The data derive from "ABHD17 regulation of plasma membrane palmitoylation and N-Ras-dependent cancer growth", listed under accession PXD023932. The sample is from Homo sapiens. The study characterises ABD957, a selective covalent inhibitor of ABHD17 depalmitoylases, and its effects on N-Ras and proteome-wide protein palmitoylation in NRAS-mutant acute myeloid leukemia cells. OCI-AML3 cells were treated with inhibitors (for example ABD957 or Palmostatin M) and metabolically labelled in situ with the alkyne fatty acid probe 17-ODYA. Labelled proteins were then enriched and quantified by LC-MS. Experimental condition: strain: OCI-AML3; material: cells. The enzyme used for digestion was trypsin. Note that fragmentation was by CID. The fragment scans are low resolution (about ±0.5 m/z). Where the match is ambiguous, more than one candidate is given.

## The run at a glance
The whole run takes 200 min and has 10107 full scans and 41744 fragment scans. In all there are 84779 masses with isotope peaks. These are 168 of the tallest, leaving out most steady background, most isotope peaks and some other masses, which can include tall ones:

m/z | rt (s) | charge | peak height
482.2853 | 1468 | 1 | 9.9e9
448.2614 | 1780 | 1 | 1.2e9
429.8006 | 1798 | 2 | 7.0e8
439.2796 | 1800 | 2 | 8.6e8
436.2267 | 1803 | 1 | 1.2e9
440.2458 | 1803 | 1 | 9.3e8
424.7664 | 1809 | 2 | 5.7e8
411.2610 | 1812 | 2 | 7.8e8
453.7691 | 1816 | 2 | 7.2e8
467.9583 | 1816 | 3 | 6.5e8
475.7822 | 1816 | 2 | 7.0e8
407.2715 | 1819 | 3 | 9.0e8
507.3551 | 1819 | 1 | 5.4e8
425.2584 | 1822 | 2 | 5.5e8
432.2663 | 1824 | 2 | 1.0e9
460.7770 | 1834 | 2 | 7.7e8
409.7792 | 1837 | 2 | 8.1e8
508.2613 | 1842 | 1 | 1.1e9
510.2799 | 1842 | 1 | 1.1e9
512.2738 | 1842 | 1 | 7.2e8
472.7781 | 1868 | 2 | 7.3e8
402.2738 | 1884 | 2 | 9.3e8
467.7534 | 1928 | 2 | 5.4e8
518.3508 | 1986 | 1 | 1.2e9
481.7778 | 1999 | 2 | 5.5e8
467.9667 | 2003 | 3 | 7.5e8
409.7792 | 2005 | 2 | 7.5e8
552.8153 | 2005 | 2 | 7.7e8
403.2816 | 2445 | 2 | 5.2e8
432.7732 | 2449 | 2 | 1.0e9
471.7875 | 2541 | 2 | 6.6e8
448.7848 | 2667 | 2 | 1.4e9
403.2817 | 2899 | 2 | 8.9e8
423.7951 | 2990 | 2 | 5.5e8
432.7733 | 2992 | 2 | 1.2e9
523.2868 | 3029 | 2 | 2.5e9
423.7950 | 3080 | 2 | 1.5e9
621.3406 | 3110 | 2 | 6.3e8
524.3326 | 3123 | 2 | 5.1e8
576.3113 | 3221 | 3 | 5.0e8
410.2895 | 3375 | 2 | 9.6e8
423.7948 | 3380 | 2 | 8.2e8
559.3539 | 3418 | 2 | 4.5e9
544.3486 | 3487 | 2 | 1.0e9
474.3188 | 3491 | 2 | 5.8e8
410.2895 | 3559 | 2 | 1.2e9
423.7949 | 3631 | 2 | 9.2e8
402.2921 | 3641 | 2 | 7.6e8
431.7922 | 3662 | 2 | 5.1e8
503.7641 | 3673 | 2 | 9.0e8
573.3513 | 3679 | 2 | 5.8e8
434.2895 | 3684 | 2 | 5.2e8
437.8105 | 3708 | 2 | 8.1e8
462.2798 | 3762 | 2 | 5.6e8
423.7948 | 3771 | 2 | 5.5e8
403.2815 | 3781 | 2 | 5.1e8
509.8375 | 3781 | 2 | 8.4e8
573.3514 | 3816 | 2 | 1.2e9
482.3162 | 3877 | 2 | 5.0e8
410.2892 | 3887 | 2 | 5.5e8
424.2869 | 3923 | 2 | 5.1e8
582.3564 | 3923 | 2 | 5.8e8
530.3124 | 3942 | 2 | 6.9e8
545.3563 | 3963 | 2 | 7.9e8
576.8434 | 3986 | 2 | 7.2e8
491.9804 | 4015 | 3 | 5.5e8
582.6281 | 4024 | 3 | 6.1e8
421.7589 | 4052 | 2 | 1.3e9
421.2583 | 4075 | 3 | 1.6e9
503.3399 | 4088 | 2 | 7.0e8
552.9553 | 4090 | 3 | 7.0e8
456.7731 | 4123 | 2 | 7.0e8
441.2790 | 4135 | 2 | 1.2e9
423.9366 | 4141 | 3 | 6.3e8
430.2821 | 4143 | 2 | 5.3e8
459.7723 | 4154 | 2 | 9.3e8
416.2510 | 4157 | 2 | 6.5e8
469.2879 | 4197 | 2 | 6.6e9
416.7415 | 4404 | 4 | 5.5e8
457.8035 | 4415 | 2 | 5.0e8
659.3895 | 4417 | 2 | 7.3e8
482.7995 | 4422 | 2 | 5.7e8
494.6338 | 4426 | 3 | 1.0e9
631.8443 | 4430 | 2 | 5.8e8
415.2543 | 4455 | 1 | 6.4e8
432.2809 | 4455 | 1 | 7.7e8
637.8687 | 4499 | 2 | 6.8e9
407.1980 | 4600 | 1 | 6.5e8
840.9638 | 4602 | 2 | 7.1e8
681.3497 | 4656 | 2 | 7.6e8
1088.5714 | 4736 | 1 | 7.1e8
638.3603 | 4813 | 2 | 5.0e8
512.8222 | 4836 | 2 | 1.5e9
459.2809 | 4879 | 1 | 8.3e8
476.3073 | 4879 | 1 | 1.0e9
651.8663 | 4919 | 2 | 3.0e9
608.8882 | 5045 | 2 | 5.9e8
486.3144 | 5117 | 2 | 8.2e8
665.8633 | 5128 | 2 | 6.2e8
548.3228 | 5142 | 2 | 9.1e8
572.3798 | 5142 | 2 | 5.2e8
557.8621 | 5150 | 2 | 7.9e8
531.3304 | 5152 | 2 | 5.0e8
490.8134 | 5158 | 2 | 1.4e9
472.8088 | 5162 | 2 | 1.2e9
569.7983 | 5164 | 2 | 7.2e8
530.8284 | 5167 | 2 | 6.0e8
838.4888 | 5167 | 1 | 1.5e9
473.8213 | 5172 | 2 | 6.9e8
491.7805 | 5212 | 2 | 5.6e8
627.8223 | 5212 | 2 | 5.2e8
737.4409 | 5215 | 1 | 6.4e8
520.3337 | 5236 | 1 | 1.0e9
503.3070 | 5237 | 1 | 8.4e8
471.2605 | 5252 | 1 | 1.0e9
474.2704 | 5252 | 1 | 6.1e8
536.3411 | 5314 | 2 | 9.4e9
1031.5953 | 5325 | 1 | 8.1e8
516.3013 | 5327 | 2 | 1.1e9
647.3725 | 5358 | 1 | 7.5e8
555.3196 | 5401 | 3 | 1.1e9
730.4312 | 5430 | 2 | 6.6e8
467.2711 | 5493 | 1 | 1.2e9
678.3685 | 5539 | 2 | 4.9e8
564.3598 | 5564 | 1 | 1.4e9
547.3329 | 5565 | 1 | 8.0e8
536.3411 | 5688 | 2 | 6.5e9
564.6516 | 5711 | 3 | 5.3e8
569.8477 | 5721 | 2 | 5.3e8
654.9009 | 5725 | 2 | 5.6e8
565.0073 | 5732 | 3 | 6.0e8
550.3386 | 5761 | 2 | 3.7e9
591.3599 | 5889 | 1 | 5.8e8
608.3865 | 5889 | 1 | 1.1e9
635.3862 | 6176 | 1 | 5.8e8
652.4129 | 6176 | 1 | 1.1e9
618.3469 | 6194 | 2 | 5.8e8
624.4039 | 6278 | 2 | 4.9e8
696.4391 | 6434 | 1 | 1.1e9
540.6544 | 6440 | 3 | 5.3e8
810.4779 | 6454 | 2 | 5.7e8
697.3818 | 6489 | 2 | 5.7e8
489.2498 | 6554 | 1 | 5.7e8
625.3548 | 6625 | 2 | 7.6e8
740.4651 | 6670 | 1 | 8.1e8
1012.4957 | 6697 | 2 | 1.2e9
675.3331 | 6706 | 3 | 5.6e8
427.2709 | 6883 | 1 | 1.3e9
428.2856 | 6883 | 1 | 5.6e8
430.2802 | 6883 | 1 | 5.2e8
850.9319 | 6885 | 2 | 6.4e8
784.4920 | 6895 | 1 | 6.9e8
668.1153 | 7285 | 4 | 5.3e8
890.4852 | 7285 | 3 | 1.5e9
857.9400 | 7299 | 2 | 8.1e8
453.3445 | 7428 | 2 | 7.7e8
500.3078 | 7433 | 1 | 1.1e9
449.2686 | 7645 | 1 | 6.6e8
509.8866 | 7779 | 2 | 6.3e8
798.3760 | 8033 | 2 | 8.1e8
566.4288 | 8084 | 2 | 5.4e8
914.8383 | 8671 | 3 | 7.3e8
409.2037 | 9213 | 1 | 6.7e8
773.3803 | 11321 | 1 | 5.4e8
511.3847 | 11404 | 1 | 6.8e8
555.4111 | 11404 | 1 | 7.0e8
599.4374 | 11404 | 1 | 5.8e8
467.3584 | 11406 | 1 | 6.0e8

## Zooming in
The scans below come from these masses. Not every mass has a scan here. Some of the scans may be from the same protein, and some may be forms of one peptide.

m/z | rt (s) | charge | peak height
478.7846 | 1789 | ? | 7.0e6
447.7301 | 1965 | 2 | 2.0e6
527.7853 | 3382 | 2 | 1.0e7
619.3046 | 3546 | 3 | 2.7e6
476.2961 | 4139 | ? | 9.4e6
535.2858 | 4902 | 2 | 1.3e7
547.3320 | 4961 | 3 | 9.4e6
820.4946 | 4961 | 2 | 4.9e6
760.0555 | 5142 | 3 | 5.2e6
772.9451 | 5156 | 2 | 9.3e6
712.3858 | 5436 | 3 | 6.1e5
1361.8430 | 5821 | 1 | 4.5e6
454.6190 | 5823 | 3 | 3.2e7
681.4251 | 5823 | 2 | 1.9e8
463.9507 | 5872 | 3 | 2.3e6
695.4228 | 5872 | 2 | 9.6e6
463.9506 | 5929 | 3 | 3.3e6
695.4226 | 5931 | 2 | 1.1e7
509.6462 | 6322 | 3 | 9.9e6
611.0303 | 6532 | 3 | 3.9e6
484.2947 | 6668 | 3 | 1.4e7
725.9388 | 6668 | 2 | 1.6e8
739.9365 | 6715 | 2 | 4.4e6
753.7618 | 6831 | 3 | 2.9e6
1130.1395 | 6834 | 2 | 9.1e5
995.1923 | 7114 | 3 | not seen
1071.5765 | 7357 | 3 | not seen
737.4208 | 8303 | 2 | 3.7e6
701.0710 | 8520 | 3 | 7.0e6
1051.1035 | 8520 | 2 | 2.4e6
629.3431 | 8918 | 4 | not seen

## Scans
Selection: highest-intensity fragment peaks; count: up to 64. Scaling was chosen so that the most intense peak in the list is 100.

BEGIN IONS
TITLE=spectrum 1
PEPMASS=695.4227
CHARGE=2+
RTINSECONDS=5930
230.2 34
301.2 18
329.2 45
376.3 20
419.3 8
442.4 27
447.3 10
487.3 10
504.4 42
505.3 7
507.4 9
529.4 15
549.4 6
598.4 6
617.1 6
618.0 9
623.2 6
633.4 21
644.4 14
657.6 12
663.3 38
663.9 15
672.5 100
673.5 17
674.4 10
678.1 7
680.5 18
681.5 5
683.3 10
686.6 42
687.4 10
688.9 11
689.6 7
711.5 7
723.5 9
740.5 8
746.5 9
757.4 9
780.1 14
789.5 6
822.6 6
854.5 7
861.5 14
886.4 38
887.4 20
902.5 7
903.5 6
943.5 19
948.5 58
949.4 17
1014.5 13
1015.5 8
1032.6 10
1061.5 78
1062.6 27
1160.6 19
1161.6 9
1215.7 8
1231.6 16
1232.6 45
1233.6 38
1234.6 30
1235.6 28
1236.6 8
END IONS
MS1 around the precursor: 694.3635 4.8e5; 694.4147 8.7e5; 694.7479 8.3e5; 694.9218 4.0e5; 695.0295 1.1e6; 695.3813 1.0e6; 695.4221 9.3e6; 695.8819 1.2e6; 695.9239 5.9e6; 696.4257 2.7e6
Assignments: {"1061.5": "y7", "948.5": "y6", "329.2": "b1", "686.6": "prec-18(2+)", "504.4": "y2", "886.4": "b6", "442.4": "b2", "1062.6": "y7+i", "633.4": "y3", "887.4": "b6+i", "376.3": "y1", "301.2": "a1", "949.4": "y6+i", "529.4": "b3", "861.5": "y5", "644.4": "b4", "1014.5": "b7", "487.3": "y2-17", "757.4": "b5", "746.5": "y4", "1015.5": "b7+i", "505.3": "y2+i"}
Plausible peptides: {"(tmt)-VISS(fo)IEQK(tmt)": 0.85}
From: 14-3-3 protein beta/alpha (YWHAB, P31946) (or a close relative)

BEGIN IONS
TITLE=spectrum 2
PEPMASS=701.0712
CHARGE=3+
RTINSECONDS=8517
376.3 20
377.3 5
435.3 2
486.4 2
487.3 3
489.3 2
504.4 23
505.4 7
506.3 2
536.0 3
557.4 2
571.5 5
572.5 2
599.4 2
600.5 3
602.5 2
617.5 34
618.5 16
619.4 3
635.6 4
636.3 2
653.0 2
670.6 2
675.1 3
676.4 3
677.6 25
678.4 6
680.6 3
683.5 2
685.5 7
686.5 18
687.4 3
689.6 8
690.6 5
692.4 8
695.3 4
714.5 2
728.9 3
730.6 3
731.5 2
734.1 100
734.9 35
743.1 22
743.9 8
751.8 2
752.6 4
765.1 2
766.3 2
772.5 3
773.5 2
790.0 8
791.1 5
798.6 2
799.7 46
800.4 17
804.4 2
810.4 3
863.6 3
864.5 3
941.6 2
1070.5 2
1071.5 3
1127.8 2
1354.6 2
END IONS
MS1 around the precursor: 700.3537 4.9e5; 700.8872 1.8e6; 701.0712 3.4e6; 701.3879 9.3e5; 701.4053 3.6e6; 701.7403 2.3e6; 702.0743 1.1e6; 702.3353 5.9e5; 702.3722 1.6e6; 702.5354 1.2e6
Assignments: {"734.1": "b11-18(2+)", "799.7": "b12(2+)", "617.5": "y3", "677.6": "b10-18(2+)", "504.4": "y2", "743.1": "b11(2+)", "376.3": "y1", "686.5": "b10(2+)", "618.5": "y3+i", "505.4": "y2+i", "571.5": "b8(2+)", "377.3": "y1+i", "695.3": "prec-18(3+)", "536.0": "b7(2+)", "730.6": "y4", "487.3": "y2-17", "600.5": "y3-17", "863.6": "b13(2+)", "1070.5": "b7", "599.4": "y3-18", "941.6": "b6"}
Plausible peptides: {"(tmt)-VDLPTWEAETIIQK(tmt)": 0.99}
From: Phosphatidylinositol 3,4,5-trisphosphate 5-phosphatase 1 (INPP5D, Q92835)

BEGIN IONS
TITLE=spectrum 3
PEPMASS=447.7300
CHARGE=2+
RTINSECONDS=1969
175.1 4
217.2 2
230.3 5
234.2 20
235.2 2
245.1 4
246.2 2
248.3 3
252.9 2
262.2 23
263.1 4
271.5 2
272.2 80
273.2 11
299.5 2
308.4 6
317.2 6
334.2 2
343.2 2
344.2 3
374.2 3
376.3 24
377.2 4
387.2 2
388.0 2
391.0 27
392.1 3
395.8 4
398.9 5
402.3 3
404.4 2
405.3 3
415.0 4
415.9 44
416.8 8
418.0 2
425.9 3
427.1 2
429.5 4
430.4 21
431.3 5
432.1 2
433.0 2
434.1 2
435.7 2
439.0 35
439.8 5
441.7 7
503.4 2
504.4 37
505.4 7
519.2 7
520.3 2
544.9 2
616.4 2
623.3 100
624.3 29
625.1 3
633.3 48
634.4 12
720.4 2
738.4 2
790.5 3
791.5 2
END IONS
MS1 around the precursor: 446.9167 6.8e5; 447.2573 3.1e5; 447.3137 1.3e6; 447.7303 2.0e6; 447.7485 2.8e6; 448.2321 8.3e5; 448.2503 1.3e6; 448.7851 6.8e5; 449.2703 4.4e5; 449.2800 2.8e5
Assignments: {"633.3": "b5", "439.0": "prec-18(2+)", "262.2": "y2", "634.4": "b5+i", "175.1": "y1", "374.2": "b3-18", "217.2": "a2", "720.4": "b6"}
Plausible peptides: {"(ac)-MAFQLSR": 0.90}
From: Isoform 6 of Cytosolic acyl coenzyme A thioester hydrolase (ACOT7, O00154-6)

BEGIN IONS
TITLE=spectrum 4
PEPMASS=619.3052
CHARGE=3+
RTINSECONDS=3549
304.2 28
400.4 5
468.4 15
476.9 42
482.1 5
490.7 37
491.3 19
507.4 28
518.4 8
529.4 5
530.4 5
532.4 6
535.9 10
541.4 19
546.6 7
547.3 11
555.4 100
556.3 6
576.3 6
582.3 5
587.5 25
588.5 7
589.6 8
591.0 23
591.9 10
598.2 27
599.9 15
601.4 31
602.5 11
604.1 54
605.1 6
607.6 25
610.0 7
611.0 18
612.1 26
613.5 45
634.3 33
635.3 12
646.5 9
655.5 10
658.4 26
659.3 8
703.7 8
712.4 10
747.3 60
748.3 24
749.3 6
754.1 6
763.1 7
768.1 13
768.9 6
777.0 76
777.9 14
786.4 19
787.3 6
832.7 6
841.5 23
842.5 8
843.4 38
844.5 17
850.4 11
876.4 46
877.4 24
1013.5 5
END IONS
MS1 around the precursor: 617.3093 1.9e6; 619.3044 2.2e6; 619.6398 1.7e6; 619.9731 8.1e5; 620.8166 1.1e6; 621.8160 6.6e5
Assignments: {"555.4": "b8(2+)", "777.0": "b12(2+)", "747.3": "y6", "876.4": "y7", "613.5": "prec-18(3+)", "843.4": "b6", "490.7": "b7(2+)", "634.3": "y5", "507.4": "y8(2+)", "304.2": "y2", "658.4": "b4", "612.1": "b9(2+)", "748.3": "y6+i", "877.4": "y7+i", "841.5": "b13(2+)", "786.4": "b5", "844.5": "b6+i", "599.9": "y10(2+)", "768.1": "b12-18(2+)", "635.3": "y5+i", "547.3": "y4", "535.9": "y9(2+)", "655.5": "b10(2+) or y11-18(2+)", "712.4": "b11(2+)", "646.5": "b10-18(2+)", "659.3": "b4+i", "787.3": "b5+i", "400.4": "b2", "529.4": "b3", "1013.5": "y8"}
Plausible peptides: {"(tmt)-AVT(fo)EQGHELSNEER": 0.90}
From: 14-3-3 protein beta/alpha (YWHAB, P31946)

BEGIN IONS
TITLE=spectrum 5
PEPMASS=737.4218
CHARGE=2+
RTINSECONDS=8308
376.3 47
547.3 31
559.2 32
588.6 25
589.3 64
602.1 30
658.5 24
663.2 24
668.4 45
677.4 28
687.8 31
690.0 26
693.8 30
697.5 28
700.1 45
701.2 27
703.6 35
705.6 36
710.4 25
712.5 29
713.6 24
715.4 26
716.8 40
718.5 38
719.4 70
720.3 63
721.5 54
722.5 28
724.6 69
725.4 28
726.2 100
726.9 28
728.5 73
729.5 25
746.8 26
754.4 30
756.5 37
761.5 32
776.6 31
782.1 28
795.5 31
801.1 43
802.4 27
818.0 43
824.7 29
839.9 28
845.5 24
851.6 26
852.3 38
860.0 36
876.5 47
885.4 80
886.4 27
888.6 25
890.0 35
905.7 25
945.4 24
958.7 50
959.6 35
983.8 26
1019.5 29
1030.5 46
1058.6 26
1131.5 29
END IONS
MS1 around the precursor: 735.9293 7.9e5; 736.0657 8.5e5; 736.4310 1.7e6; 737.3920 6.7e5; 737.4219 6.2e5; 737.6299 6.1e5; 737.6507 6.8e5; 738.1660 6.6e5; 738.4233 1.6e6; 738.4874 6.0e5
Assignments: {"885.4": "y9", "728.5": "prec-18(2+)", "589.3": "b3", "718.5": "b4", "756.5": "y8", "1131.5": "y11", "886.4": "y9+i", "1058.6": "b8", "888.6": "b6", "945.4": "b7"}
Plausible peptides: {"(tmt)-LMDEVAGIVAAR": 0.90}
From: Isoform 6 of Cytosolic acyl coenzyme A thioester hydrolase (ACOT7, O00154-6) (or a close relative)

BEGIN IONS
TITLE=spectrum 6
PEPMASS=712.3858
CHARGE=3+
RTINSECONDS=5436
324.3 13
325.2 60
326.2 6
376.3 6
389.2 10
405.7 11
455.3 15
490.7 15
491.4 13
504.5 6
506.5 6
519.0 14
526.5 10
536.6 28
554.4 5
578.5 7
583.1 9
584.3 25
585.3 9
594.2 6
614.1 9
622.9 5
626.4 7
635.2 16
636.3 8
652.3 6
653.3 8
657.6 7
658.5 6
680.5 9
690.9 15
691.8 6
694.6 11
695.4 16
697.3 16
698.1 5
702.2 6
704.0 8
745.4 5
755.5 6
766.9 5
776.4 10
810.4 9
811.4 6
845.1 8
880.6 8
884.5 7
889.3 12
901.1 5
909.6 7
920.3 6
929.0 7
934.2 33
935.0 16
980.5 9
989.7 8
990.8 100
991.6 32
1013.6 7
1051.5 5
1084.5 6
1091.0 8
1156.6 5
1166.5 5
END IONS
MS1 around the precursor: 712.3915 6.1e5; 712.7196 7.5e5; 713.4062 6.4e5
Assignments: {"990.8": "b14(2+)", "934.2": "b13(2+)", "584.3": "b3", "690.9": "b11(2+)", "490.7": "b7(2+)", "889.3": "y14(2+)", "405.7": "b5(2+)", "776.4": "y12(2+)", "526.5": "b8(2+)", "614.1": "y9(2+)", "585.3": "b3+i", "980.5": "b7", "810.4": "b5", "653.3": "a4", "1013.6": "y6", "884.5": "y5", "909.6": "b6", "578.5": "y8(2+)", "1084.5": "y7", "811.4": "b5+i", "1051.5": "b8"}
Plausible peptides: {"(tmt)-EPQPEVAAAEEEK(tmt)LH": 0.99}
From: Monocarboxylate transporter 4 (SLC16A3, O15427)

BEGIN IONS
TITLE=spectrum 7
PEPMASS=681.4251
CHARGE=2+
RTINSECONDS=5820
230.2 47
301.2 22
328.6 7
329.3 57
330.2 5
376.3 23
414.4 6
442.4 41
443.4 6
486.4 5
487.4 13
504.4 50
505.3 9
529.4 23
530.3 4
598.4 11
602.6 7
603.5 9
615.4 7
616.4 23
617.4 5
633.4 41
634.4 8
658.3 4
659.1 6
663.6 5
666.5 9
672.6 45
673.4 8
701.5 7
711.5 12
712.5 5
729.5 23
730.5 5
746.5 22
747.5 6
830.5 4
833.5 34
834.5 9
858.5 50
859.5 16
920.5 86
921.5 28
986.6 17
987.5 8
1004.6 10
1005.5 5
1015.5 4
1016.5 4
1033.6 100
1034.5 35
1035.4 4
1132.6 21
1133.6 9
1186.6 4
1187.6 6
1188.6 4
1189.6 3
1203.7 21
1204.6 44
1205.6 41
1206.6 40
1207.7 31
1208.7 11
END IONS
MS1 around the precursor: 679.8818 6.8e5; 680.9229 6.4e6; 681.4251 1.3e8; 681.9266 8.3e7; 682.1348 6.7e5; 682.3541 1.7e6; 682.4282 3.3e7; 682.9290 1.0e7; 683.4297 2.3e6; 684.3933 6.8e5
Compared with scan 1, the neutral mass is about 28.00 Da lighter. Shared peaks include that scan's b1, b2, b3, y1, y2, y3 and y4. Shifted by that mass: scan 1's b4 to 616.4, b5 to 729.5, b6 to 858.5, b7 to 986.6, y5 to 833.5.
Assignments: {"1033.6": "y7", "920.5": "y6", "329.3": "b1", "504.4": "y2", "858.5": "b6", "672.6": "prec-18(2+)", "442.4": "b2", "633.4": "y3", "1034.5": "y7+i", "833.5": "y5", "921.5": "y6+i", "376.3": "y1", "729.5": "b5", "616.4": "b4", "529.4": "b3", "301.2": "a1", "746.5": "y4", "986.6": "b7", "859.5": "b6+i", "487.4": "y2-17", "711.5": "b5-18", "598.4": "b4-18", "505.3": "y2+i", "834.5": "y5+i", "634.4": "y3+i", "987.5": "b7+i", "701.5": "a5", "615.4": "y3-18", "443.4": "b2+i", "747.5": "y4+i", "414.4": "a2", "617.4": "b4+i", "486.4": "y2-18", "712.5": "b5-18+i", "730.5": "b5+i", "1015.5": "y7-18", "830.5": "a6", "530.3": "b3+i"}
Plausible peptides: {"(tmt)-VISSIEQK(tmt)": 0.85, "(tmt)-VLSSIEQK(tmt)": 0.10}
From: 14-3-3 protein beta/alpha (YWHAB, P31946) (or a close relative)

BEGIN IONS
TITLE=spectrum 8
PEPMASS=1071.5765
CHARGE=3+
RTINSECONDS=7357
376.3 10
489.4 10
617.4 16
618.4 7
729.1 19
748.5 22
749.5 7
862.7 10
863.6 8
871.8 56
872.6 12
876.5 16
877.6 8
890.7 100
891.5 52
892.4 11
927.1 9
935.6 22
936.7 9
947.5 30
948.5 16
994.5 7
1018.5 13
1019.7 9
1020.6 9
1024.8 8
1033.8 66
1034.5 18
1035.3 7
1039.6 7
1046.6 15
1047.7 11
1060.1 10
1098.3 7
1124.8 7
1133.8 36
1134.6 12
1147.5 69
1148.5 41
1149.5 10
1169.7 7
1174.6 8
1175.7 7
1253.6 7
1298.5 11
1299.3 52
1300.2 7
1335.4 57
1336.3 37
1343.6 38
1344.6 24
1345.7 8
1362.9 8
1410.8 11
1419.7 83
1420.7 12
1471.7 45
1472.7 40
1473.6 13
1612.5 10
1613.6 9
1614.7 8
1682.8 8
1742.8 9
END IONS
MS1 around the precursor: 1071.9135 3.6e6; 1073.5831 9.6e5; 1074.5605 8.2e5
Assignments: {"1419.7": "b23(2+)", "1147.5": "b8", "1033.8": "y16(2+)", "871.8": "y13(2+)", "1471.7": "b11", "1148.5": "b8+i", "1472.7": "b11+i", "1343.6": "b10 or y21(2+)", "1133.8": "b18(2+)", "947.5": "y6", "748.5": "y4", "935.6": "y14(2+)", "617.4": "y3", "948.5": "y6+i", "876.5": "y5", "1046.6": "y7", "1018.5": "b7", "1298.5": "b21(2+)", "1047.7": "y7+i", "489.4": "y2", "376.3": "y1", "862.7": "y13-18(2+)", "1362.9": "b22(2+)", "1174.6": "y8", "877.6": "y5+i", "1098.3": "y17(2+)", "1175.7": "y8+i", "1124.8": "b18-18(2+)", "618.4": "y3+i", "749.5": "y4+i"}
Plausible peptides: {"(tmt)-NPSTNFQEPVQPLTQQQVAQMQLK(tmt)": 0.99}
From: Spermidine synthase (SRM, P19623)

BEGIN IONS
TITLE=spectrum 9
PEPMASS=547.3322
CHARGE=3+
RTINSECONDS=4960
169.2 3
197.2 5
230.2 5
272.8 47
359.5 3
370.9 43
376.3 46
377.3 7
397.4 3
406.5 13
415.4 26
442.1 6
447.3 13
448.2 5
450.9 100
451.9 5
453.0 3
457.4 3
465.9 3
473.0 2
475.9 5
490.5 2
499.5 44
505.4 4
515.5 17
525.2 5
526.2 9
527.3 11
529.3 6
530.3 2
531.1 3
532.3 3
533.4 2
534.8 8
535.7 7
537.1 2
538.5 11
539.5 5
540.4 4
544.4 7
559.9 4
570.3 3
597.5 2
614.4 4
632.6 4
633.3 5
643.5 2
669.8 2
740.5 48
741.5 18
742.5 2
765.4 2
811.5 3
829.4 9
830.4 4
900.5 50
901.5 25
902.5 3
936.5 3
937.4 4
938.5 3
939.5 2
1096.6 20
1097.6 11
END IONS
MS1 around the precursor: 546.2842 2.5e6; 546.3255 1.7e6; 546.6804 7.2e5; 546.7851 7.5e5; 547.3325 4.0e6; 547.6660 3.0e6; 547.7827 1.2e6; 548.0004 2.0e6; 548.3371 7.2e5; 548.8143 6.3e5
Assignments: {"450.9": "b7(2+)", "900.5": "b7", "740.5": "y5", "272.8": "y3(2+)", "376.3": "y1", "499.5": "b8(2+)", "370.9": "y5(2+)", "415.4": "b6(2+)", "901.5": "b7+i", "1096.6": "b9", "741.5": "y5+i", "406.5": "y6(2+) or b6-18(2+)", "447.3": "y2", "527.3": "b3", "1097.6": "b9+i", "829.4": "b6", "377.3": "y1+i", "544.4": "y3", "448.2": "y2+i", "830.4": "b6+i", "614.4": "b4", "811.5": "y6", "643.5": "y4"}
Plausible peptides: {"(tmt)-TPVSSQAPVPAK(tmt)": 0.99}
From: Phosphatidylinositol 3,4,5-trisphosphate 5-phosphatase 1 (INPP5D, Q92835)

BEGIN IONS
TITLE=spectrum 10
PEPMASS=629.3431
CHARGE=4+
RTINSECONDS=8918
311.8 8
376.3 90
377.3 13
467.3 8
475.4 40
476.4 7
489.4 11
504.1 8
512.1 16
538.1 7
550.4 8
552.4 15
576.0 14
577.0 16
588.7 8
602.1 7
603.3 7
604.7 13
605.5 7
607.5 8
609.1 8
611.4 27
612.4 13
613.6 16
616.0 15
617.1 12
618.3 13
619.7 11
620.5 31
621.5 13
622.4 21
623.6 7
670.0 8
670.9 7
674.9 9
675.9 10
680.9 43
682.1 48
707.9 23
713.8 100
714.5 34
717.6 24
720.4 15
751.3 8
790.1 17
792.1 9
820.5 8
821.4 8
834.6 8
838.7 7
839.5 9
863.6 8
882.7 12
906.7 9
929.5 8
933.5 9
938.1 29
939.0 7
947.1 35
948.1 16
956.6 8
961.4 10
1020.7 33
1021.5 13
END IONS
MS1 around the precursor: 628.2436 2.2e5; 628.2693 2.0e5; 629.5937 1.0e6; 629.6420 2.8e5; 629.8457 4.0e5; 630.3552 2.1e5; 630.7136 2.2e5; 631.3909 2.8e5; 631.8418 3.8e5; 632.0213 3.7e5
Assignments: {"376.3": "y1", "682.1": "b10(2+)", "475.4": "y2", "947.1": "b15(2+)", "1020.7": "b7 or b16(2+)", "938.1": "b15-18(2+)", "717.6": "b11(2+)", "622.4": "y3", "577.0": "y8(2+)", "377.3": "y1+i", "882.7": "b14(2+)", "933.5": "b6", "751.3": "y4", "929.5": "y14(2+)", "820.5": "b5", "311.8": "y3(2+)", "476.4": "y2+i", "623.6": "y3+i"}
Plausible peptides: {"(tmt)-AIQDYLSTQLAQDSEFVK(tmt)": 0.99}
From: Phosphatidylinositol 3,4,5-trisphosphate 5-phosphatase 1 (INPP5D, Q92835)

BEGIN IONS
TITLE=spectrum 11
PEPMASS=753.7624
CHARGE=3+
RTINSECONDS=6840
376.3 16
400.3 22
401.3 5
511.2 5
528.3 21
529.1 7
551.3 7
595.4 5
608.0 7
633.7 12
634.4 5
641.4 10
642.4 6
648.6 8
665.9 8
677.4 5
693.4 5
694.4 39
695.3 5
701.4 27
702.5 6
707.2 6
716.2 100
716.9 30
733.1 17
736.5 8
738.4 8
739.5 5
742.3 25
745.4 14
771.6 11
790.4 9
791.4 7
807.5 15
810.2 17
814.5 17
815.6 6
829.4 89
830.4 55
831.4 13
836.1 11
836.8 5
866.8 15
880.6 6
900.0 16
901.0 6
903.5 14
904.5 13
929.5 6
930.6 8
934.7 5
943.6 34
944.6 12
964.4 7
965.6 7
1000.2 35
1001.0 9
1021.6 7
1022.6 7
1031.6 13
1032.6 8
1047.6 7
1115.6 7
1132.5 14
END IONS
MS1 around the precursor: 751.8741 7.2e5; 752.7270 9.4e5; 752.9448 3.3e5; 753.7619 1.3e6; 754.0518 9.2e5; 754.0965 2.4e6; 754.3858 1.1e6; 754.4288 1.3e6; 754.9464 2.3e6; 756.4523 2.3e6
Assignments: {"716.2": "y14(2+)", "829.4": "b7", "830.4": "b7+i", "701.4": "b5", "400.3": "y3", "528.3": "y4", "810.2": "b16(2+)", "866.8": "b17(2+)", "641.4": "y5", "736.5": "y6-18", "930.6": "b18(2+)", "648.6": "b13(2+)", "1021.6": "y9", "529.1": "y4+i", "964.4": "y8", "702.5": "b5+i", "401.3": "y3+i"}
Plausible peptides: {"(tmt)-AISEAGAPPGSAGPLLLQPQR": 0.90}
From: Transmembrane protein 121B (TMEM121B, Q9BXQ6)

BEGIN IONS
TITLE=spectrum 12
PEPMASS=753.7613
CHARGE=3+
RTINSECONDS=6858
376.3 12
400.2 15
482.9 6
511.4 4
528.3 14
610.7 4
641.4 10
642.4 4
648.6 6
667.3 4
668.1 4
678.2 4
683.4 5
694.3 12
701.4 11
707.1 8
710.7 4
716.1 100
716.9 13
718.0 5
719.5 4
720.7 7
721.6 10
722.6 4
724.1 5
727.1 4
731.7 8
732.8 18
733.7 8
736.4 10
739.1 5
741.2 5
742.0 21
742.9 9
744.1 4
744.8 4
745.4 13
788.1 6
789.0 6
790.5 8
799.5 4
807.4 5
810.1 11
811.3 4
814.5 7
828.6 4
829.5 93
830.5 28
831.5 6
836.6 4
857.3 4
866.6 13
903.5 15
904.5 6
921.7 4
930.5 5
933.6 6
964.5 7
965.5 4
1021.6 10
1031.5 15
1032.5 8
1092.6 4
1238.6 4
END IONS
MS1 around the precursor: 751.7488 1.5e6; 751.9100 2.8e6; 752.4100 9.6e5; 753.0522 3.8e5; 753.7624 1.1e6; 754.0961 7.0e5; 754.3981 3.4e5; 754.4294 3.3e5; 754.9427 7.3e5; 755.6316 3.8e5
The same precursor as scan 11 and at about the same time. Recurring here: that scan's b16(2+), b17(2+), y3, y4, y5, y8, y9 and y14(2+).
Assignments: {"716.1": "y14(2+)", "829.5": "b7", "830.5": "b7+i", "400.2": "y3", "528.3": "y4", "866.6": "b17(2+)", "810.1": "b16(2+)", "701.4": "b5", "1021.6": "y9", "736.4": "y6-18", "641.4": "y5", "707.1": "y14-18(2+)", "964.5": "y8", "683.4": "b5-18", "965.5": "y8+i", "642.4": "y5+i", "667.3": "y13(2+)", "1238.6": "b12"}
Plausible peptides: {"(tmt)-AISEAGAPPGSAGPLLLQPQR": 0.90}
From: Transmembrane protein 121B (TMEM121B, Q9BXQ6)

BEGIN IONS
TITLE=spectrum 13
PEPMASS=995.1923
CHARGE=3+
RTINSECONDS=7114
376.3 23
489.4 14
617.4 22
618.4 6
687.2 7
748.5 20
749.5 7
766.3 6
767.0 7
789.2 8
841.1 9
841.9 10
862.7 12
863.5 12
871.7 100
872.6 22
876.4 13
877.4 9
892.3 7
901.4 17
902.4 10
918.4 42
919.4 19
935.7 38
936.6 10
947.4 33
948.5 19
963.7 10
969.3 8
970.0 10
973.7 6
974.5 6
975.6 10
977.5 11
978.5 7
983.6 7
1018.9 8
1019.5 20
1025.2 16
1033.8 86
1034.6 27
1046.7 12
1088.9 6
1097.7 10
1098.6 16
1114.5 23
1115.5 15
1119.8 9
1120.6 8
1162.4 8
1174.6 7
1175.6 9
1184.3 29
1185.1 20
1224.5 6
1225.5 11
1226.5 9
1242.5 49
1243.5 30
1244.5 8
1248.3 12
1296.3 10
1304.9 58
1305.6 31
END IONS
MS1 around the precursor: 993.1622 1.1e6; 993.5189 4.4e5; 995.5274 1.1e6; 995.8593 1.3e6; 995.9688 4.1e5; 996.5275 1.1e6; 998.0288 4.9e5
Compared with scan 8, this peptide measures about 229.15 Da lighter. Shared peaks include scan 8's y4, y5, y6, y7, y8, y13(2+), y14(2+) and y16(2+). Moved by the same mass, divided by the ion's charge: that scan's b7 to 789.2, b8 to 918.4, b11 to 1242.5, b18(2+) to 1018.9, b21(2+) to 1184.3.
Assignments: {"871.7": "y13(2+)", "1033.8": "y16(2+)", "1304.9": "b23(2+)", "1242.5": "b11", "918.4": "b8", "935.7": "y14(2+)", "947.4": "y6", "1243.5": "b11+i", "1184.3": "b21(2+)", "376.3": "y1", "1114.5": "b10", "617.4": "y3", "748.5": "y4", "948.5": "y6+i", "919.4": "b8+i", "901.4": "b8-17", "1115.5": "b10+i", "489.4": "y2", "876.4": "y5", "1046.7": "y7", "1248.3": "b22(2+)", "1225.5": "b11-17", "841.9": "b15(2+)", "902.4": "b8-17+i", "1226.5": "b11-17+i", "877.4": "y5+i", "1018.9": "b18(2+)", "789.2": "b7", "1162.4": "y18(2+)", "749.5": "y4+i", "1174.6": "y8", "1224.5": "b11-18", "618.4": "y3+i", "766.3": "y11(2+)"}
Plausible peptides: {"NPSTNFQEPVQPLTQQQVAQMQLK(tmt)": 0.99}
From: Spermidine synthase (SRM, P19623)

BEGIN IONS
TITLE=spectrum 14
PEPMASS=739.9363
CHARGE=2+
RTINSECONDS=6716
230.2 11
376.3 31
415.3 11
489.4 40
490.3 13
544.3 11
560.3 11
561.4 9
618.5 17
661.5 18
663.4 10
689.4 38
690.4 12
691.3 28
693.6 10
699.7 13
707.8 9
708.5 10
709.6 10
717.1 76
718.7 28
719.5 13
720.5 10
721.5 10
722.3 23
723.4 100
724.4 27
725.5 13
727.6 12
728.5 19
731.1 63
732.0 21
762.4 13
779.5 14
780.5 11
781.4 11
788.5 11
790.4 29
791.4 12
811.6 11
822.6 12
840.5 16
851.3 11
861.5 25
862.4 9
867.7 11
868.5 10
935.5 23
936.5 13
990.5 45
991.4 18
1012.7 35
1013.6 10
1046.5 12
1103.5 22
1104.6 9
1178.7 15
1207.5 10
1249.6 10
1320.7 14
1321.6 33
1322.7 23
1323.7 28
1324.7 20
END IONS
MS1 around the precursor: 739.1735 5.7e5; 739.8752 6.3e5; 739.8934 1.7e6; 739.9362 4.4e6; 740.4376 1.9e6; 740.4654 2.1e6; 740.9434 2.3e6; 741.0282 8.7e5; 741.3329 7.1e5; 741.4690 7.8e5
Assignments: {"731.1": "prec-18(2+)", "990.5": "b7", "489.4": "y2", "689.4": "y4", "376.3": "y1", "790.4": "b5", "691.3": "b4", "861.5": "b6", "935.5": "y6", "1103.5": "b8", "991.4": "b7+i", "618.5": "y3", "1178.7": "y8", "762.4": "a5", "490.3": "y2+i", "936.5": "y6+i", "690.4": "y4+i", "791.4": "b5+i", "788.5": "y5", "544.3": "b3", "415.3": "b2", "862.4": "b6+i", "1104.6": "b8+i"}
Plausible peptides: {"(tmt)-ANT(fo)FVAELK(tmt)": 0.90}
From: Malate dehydrogenase, mitochondrial (MDH2, P40926)

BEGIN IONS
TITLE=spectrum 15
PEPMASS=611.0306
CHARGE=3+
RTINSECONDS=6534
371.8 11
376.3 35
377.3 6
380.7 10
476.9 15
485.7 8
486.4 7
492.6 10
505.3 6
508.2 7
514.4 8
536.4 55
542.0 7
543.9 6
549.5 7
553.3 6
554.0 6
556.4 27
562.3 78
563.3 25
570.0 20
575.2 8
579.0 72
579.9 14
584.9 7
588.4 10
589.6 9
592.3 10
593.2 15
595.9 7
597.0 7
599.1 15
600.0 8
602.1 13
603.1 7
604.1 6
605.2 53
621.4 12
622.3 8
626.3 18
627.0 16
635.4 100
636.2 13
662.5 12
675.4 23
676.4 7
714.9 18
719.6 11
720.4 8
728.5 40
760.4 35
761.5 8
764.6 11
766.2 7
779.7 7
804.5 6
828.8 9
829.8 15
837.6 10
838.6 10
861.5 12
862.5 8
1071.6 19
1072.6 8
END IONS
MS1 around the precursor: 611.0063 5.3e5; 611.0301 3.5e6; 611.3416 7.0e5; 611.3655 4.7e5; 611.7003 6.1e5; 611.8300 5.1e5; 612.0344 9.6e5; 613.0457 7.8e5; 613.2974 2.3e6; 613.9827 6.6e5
Assignments: {"635.4": "b10(2+)", "562.3": "y2", "579.0": "b9(2+)", "536.4": "y7(2+)", "605.2": "prec-18(3+)", "728.5": "b11(2+)", "376.3": "y1", "760.4": "b5", "563.3": "y2+i", "675.4": "y3", "570.0": "b9-18(2+)", "1071.6": "y7", "714.9": "y8(2+)", "626.3": "b10-18(2+)", "861.5": "y5", "719.6": "b11-18(2+)", "380.7": "b5(2+)", "485.7": "b7(2+)", "514.4": "b8(2+)", "1072.6": "y7+i", "761.5": "b5+i", "862.5": "y5+i", "676.4": "y3+i", "779.7": "y9(2+)", "804.5": "y4", "377.3": "y1+i", "505.3": "b8-18(2+)"}
Plausible peptides: {"TATEK(tmt)PLGELWK(tmt)": 0.99}
From: Thymidylate kinase (DTYMK, P23919)

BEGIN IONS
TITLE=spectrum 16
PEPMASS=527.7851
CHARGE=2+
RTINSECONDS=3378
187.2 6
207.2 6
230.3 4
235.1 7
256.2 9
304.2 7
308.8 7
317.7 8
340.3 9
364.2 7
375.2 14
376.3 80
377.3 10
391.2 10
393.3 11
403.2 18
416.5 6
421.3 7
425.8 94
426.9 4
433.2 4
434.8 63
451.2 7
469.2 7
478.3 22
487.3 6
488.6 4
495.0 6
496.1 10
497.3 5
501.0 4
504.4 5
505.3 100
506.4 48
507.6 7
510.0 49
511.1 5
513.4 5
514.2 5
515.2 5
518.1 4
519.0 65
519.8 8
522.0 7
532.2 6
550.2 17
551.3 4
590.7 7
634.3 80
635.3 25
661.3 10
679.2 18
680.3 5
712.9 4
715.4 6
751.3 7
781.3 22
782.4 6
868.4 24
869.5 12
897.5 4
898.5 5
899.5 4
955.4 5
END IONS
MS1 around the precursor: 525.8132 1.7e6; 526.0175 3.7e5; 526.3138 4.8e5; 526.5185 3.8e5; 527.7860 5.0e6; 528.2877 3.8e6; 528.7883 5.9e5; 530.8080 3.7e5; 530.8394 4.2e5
Assignments: {"505.3": "y2", "425.8": "y5-18(2+)", "376.3": "y1", "634.3": "y3", "519.0": "prec-18(2+)", "434.8": "y5(2+)", "635.3": "y3+i", "868.4": "y5", "781.3": "y4", "478.3": "y6(2+)", "679.2": "b6", "403.2": "b4-18", "550.2": "b5", "869.5": "y5+i", "391.2": "y4(2+)", "377.3": "y1+i", "661.3": "b6-18", "256.2": "b3-18", "421.3": "b4", "532.2": "b5-18", "487.3": "y2-18", "782.4": "y4+i", "187.2": "b2", "680.3": "b6+i", "955.4": "y6", "551.3": "b5+i"}
Plausible peptides: {"VSSFEEK(tmt)": 0.99}
From: Malate dehydrogenase, mitochondrial (MDH2, P40926)

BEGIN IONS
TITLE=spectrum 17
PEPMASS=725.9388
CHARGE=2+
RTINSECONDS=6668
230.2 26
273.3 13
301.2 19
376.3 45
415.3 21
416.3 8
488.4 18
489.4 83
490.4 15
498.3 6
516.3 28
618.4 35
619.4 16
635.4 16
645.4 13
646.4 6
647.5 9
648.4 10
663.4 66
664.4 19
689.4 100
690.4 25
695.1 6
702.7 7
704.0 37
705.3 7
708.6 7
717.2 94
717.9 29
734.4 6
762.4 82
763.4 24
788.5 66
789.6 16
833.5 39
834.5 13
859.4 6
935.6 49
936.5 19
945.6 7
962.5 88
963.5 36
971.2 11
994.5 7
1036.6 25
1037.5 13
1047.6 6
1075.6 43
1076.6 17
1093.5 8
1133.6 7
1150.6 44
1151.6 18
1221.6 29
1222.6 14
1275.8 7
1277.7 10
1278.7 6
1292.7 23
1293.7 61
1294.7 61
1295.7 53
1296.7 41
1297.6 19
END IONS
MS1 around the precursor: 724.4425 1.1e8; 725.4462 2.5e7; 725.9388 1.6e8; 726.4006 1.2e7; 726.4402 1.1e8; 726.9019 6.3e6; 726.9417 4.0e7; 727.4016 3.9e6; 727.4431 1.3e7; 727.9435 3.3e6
Against scan 14, the neutral mass is about 27.99 Da lighter. Recurring here: scan 14's b2, y1, y2, y3, y4, y5 and y6. Moved by the same mass: that scan's b3 to 516.3, b4 to 663.4, b5 to 762.4, b6 to 833.5, b7 to 962.5.
Assignments: {"689.4": "y4", "717.2": "prec-18(2+)", "962.5": "b7", "489.4": "y2", "762.4": "b5", "663.4": "b4", "788.5": "y5", "935.6": "y6", "376.3": "y1", "1150.6": "y8", "1075.6": "b8", "833.5": "b6", "963.5": "b7+i", "618.4": "y3", "516.3": "b3", "690.4": "y4+i", "1036.6": "y7", "763.4": "b5+i", "415.3": "b2", "664.4": "b4+i", "936.5": "y6+i", "301.2": "b1", "488.4": "a3", "1151.6": "y8+i", "1076.6": "b8+i", "619.4": "y3+i", "789.6": "y5+i", "490.4": "y2+i", "645.4": "b4-18", "1037.5": "y7+i", "273.3": "a1", "834.5": "b6+i", "416.3": "b2+i", "1133.6": "y8-17", "945.6": "b7-17", "1047.6": "a8", "734.4": "a5", "498.3": "b3-18"}
Plausible peptides: {"(tmt)-ANTFVAELK(tmt)": 0.99}
From: Malate dehydrogenase, mitochondrial (MDH2, P40926)

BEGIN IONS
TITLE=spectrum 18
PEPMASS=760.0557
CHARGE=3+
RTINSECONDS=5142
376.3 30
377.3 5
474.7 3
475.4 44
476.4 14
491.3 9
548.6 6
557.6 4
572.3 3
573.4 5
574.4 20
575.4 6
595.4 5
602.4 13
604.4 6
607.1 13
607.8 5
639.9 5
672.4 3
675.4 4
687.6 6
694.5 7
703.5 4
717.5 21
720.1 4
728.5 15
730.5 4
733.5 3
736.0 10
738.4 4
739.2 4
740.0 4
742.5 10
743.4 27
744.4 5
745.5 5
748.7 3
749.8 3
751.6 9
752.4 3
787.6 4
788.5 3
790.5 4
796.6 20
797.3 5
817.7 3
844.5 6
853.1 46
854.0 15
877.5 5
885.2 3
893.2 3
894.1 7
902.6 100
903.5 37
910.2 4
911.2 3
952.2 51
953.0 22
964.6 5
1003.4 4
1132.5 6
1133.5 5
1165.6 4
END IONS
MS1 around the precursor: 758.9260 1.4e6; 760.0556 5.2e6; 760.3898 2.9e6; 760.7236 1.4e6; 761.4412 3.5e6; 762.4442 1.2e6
Assignments: {"902.6": "b15(2+)", "952.2": "b16(2+)", "853.1": "y14(2+) or b14(2+)", "475.4": "y2", "376.3": "y1", "743.4": "b5-17", "574.4": "y3 or b3", "796.6": "b13(2+)", "476.4": "y2+i", "742.5": "b5-18", "1132.5": "b8", "687.6": "y4", "744.4": "b5-17+i", "377.3": "y1+i", "1133.5": "b8+i", "1003.4": "b7"}
Plausible peptides: {"(tmt)-SQEGENEEGSEGELVVK(tmt)": 0.90}
From: Phosphatidylinositol 3,4,5-trisphosphate 5-phosphatase 1 (INPP5D, Q92835)

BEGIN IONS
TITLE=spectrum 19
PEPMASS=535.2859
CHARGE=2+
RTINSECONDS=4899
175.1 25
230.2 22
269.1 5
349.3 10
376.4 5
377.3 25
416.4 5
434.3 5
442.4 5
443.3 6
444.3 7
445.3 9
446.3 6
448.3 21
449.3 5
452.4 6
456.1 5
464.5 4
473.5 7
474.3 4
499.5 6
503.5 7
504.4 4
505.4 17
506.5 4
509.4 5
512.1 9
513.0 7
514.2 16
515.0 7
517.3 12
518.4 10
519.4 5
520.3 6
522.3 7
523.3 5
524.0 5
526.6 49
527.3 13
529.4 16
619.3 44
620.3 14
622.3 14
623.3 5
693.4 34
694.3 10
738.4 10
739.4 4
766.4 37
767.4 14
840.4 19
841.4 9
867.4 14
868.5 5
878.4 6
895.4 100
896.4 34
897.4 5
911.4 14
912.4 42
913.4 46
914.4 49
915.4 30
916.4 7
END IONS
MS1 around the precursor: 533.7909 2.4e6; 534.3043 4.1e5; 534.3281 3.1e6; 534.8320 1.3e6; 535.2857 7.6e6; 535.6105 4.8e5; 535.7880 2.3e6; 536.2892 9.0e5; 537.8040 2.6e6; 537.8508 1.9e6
Assignments: {"895.4": "b6", "526.6": "prec-18(2+)", "619.3": "b4", "766.4": "b5", "896.4": "b6+i", "693.4": "y6", "175.1": "y1", "377.3": "b1", "448.3": "b2", "505.4": "b3", "620.3": "b4+i", "622.3": "y5", "767.4": "b5+i", "349.3": "a1", "694.3": "y6+i", "878.4": "b6-17", "434.3": "y3-17", "623.3": "y5+i", "449.3": "b2+i", "506.5": "b3+i"}
Plausible peptides: {"(tmt)-FAGNFER": 0.99}
From: Rhomboid domain-containing protein 2 (RHBDD2, Q6NTF9)

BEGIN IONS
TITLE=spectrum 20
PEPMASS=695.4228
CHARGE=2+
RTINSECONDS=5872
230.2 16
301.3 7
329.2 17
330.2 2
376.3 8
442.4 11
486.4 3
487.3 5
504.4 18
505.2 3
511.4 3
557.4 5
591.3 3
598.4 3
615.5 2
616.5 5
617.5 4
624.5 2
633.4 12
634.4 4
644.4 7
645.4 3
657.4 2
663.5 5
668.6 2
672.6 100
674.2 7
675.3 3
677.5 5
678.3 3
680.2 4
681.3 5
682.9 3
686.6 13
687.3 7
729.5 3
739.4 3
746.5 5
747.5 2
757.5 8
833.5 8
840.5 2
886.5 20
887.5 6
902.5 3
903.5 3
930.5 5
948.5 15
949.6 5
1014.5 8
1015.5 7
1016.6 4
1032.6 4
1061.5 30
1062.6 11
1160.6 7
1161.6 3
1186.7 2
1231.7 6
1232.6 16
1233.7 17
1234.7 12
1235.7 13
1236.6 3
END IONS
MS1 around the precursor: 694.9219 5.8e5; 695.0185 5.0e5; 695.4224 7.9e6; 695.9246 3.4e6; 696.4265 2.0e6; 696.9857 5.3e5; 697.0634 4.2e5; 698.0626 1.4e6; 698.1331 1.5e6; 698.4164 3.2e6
The same precursor as scan 1. A modification may sit on another residue here, which would move the fragments between the two sites. Recurring here: scan 1's b6, b7, y1, y2, y3, y4, y6 and y7.
Assignments: {"1061.5": "y7", "886.5": "b6", "504.4": "y2", "329.2": "b1", "948.5": "y6", "686.6": "prec-18(2+)", "633.4": "y3", "1062.6": "y7+i", "442.4": "b2", "757.5": "b5", "1014.5": "b7", "376.3": "y1", "833.5": "y5", "644.4": "b4", "301.3": "a1", "887.5": "b6+i", "949.6": "y6+i", "930.5": "y6-18", "746.5": "y4", "487.3": "y2-17", "557.4": "b3", "634.4": "y3+i", "505.2": "y2+i", "645.4": "b4+i", "739.4": "b5-18", "747.5": "y4+i"}
Plausible peptides: {"(tmt)-VIS(fo)SIEQK(tmt)": 0.85}
From: 14-3-3 protein beta/alpha (YWHAB, P31946) (or a close relative)

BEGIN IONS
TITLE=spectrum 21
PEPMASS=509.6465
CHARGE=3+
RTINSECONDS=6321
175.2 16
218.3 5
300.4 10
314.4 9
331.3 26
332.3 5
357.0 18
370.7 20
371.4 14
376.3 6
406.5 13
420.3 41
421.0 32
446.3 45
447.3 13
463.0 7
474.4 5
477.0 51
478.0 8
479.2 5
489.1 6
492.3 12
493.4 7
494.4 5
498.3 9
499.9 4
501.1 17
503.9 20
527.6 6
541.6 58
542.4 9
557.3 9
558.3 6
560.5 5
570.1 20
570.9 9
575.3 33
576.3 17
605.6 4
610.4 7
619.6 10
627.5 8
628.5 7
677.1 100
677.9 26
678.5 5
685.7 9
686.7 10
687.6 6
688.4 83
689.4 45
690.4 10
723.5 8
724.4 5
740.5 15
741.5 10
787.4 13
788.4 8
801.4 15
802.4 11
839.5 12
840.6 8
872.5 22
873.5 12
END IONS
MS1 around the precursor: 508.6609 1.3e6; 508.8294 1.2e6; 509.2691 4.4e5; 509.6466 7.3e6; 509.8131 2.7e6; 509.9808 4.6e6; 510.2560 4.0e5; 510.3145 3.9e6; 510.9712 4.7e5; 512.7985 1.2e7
Assignments: {"677.1": "b11(2+)", "688.4": "y6", "541.6": "b8(2+)", "477.0": "b7(2+)", "689.4": "y6+i", "446.3": "y4", "420.3": "b6(2+)", "575.3": "y5", "370.7": "b5(2+)", "503.9": "prec-18(3+)", "570.1": "b9(2+)", "576.3": "y5+i", "175.2": "y1", "740.5": "b5", "787.4": "y7", "447.3": "y4+i", "839.5": "b6", "619.6": "b10(2+)", "557.3": "y5-18", "314.4": "b4(2+)", "788.4": "y7+i", "723.5": "b5-17", "840.6": "b6+i", "627.5": "b4", "724.4": "b5-17+i"}
Plausible peptides: {"(tmt)-RGALIVLEGVDR": 0.99}
From: Thymidylate kinase (DTYMK, P23919)

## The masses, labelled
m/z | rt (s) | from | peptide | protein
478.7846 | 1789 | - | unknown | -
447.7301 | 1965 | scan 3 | (ac)-MAFQLSR | ACOT7
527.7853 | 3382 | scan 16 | VSSFEEK(tmt) | MDH2
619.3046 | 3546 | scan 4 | (tmt)-AVT(fo)EQGHELSNEER | YWHAB
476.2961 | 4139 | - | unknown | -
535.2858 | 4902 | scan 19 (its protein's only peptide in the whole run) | (tmt)-FAGNFER | RHBDD2 (rests on one peptide)
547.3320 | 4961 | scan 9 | (tmt)-TPVSSQAPVPAK(tmt) | INPP5D
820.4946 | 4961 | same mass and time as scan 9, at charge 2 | (tmt)-TPVSSQAPVPAK(tmt) | INPP5D
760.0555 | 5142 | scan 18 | (tmt)-SQEGENEEGSEGELVVK(tmt) | INPP5D
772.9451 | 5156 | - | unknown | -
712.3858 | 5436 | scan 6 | (tmt)-EPQPEVAAAEEEK(tmt)LH | SLC16A3
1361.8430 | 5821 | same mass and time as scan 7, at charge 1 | (tmt)-VISSIEQK(tmt) | YWHAB (or a close relative)
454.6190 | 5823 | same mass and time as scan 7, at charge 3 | (tmt)-VISSIEQK(tmt) | YWHAB (or a close relative)
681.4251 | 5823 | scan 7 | (tmt)-VISSIEQK(tmt) | YWHAB (or a close relative)
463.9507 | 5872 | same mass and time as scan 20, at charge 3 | (tmt)-VIS(fo)SIEQK(tmt) | YWHAB (or a close relative)
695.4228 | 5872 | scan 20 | (tmt)-VIS(fo)SIEQK(tmt) | YWHAB (or a close relative)
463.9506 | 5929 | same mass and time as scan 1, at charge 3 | (tmt)-VISS(fo)IEQK(tmt) | YWHAB (or a close relative)
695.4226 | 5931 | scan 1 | (tmt)-VISS(fo)IEQK(tmt) | YWHAB (or a close relative)
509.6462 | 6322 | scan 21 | (tmt)-RGALIVLEGVDR | DTYMK
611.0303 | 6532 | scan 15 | TATEK(tmt)PLGELWK(tmt) | DTYMK
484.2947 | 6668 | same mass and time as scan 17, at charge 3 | (tmt)-ANTFVAELK(tmt) | MDH2
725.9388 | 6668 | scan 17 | (tmt)-ANTFVAELK(tmt) | MDH2
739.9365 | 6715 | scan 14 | (tmt)-ANT(fo)FVAELK(tmt) | MDH2
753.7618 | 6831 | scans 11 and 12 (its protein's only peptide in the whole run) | (tmt)-AISEAGAPPGSAGPLLLQPQR | TMEM121B (rests on one peptide)
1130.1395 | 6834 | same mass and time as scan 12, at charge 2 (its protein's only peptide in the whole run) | (tmt)-AISEAGAPPGSAGPLLLQPQR | TMEM121B (rests on one peptide)
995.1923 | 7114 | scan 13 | NPSTNFQEPVQPLTQQQVAQMQLK(tmt) | SRM
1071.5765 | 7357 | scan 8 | (tmt)-NPSTNFQEPVQPLTQQQVAQMQLK(tmt) | SRM
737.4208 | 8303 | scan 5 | (tmt)-LMDEVAGIVAAR | ACOT7 (or a close relative)
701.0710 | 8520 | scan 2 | (tmt)-VDLPTWEAETIIQK(tmt) | INPP5D
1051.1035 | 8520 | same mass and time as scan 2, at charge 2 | (tmt)-VDLPTWEAETIIQK(tmt) | INPP5D
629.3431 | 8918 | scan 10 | (tmt)-AIQDYLSTQLAQDSEFVK(tmt) | INPP5D

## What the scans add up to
- Scans 1, 4, 7 and 20: 2 peptides of 14-3-3 protein beta/alpha (YWHAB, P31946). These scans cover residues 30-43 and 63-70 of its 246 residues. 1 of the peptides could also come from a close relative.
- Scans 2, 9, 10 and 18: 4 peptides of Phosphatidylinositol 3,4,5-trisphosphate 5-phosphatase 1 (INPP5D, Q92835). These scans cover residues 183-200, 592-605, 763-779 and 1108-1119 of its 1189 residues.
- Scans 3 and 5: 2 peptides of Isoform 6 of Cytosolic acyl coenzyme A thioester hydrolase (ACOT7, O00154-6). These scans cover residues 1-7 and 202-213 of its 329 residues. 1 of the peptides could also come from a close relative.
- Scans 14, 16 and 17: 2 peptides of Malate dehydrogenase, mitochondrial (MDH2, P40926). These scans cover residues 177-185 and 308-314 of its 338 residues.
- Scans 15 and 21: 2 peptides of Thymidylate kinase (DTYMK, P23919). These scans cover residues 5-16 and 201-212 of its 212 residues.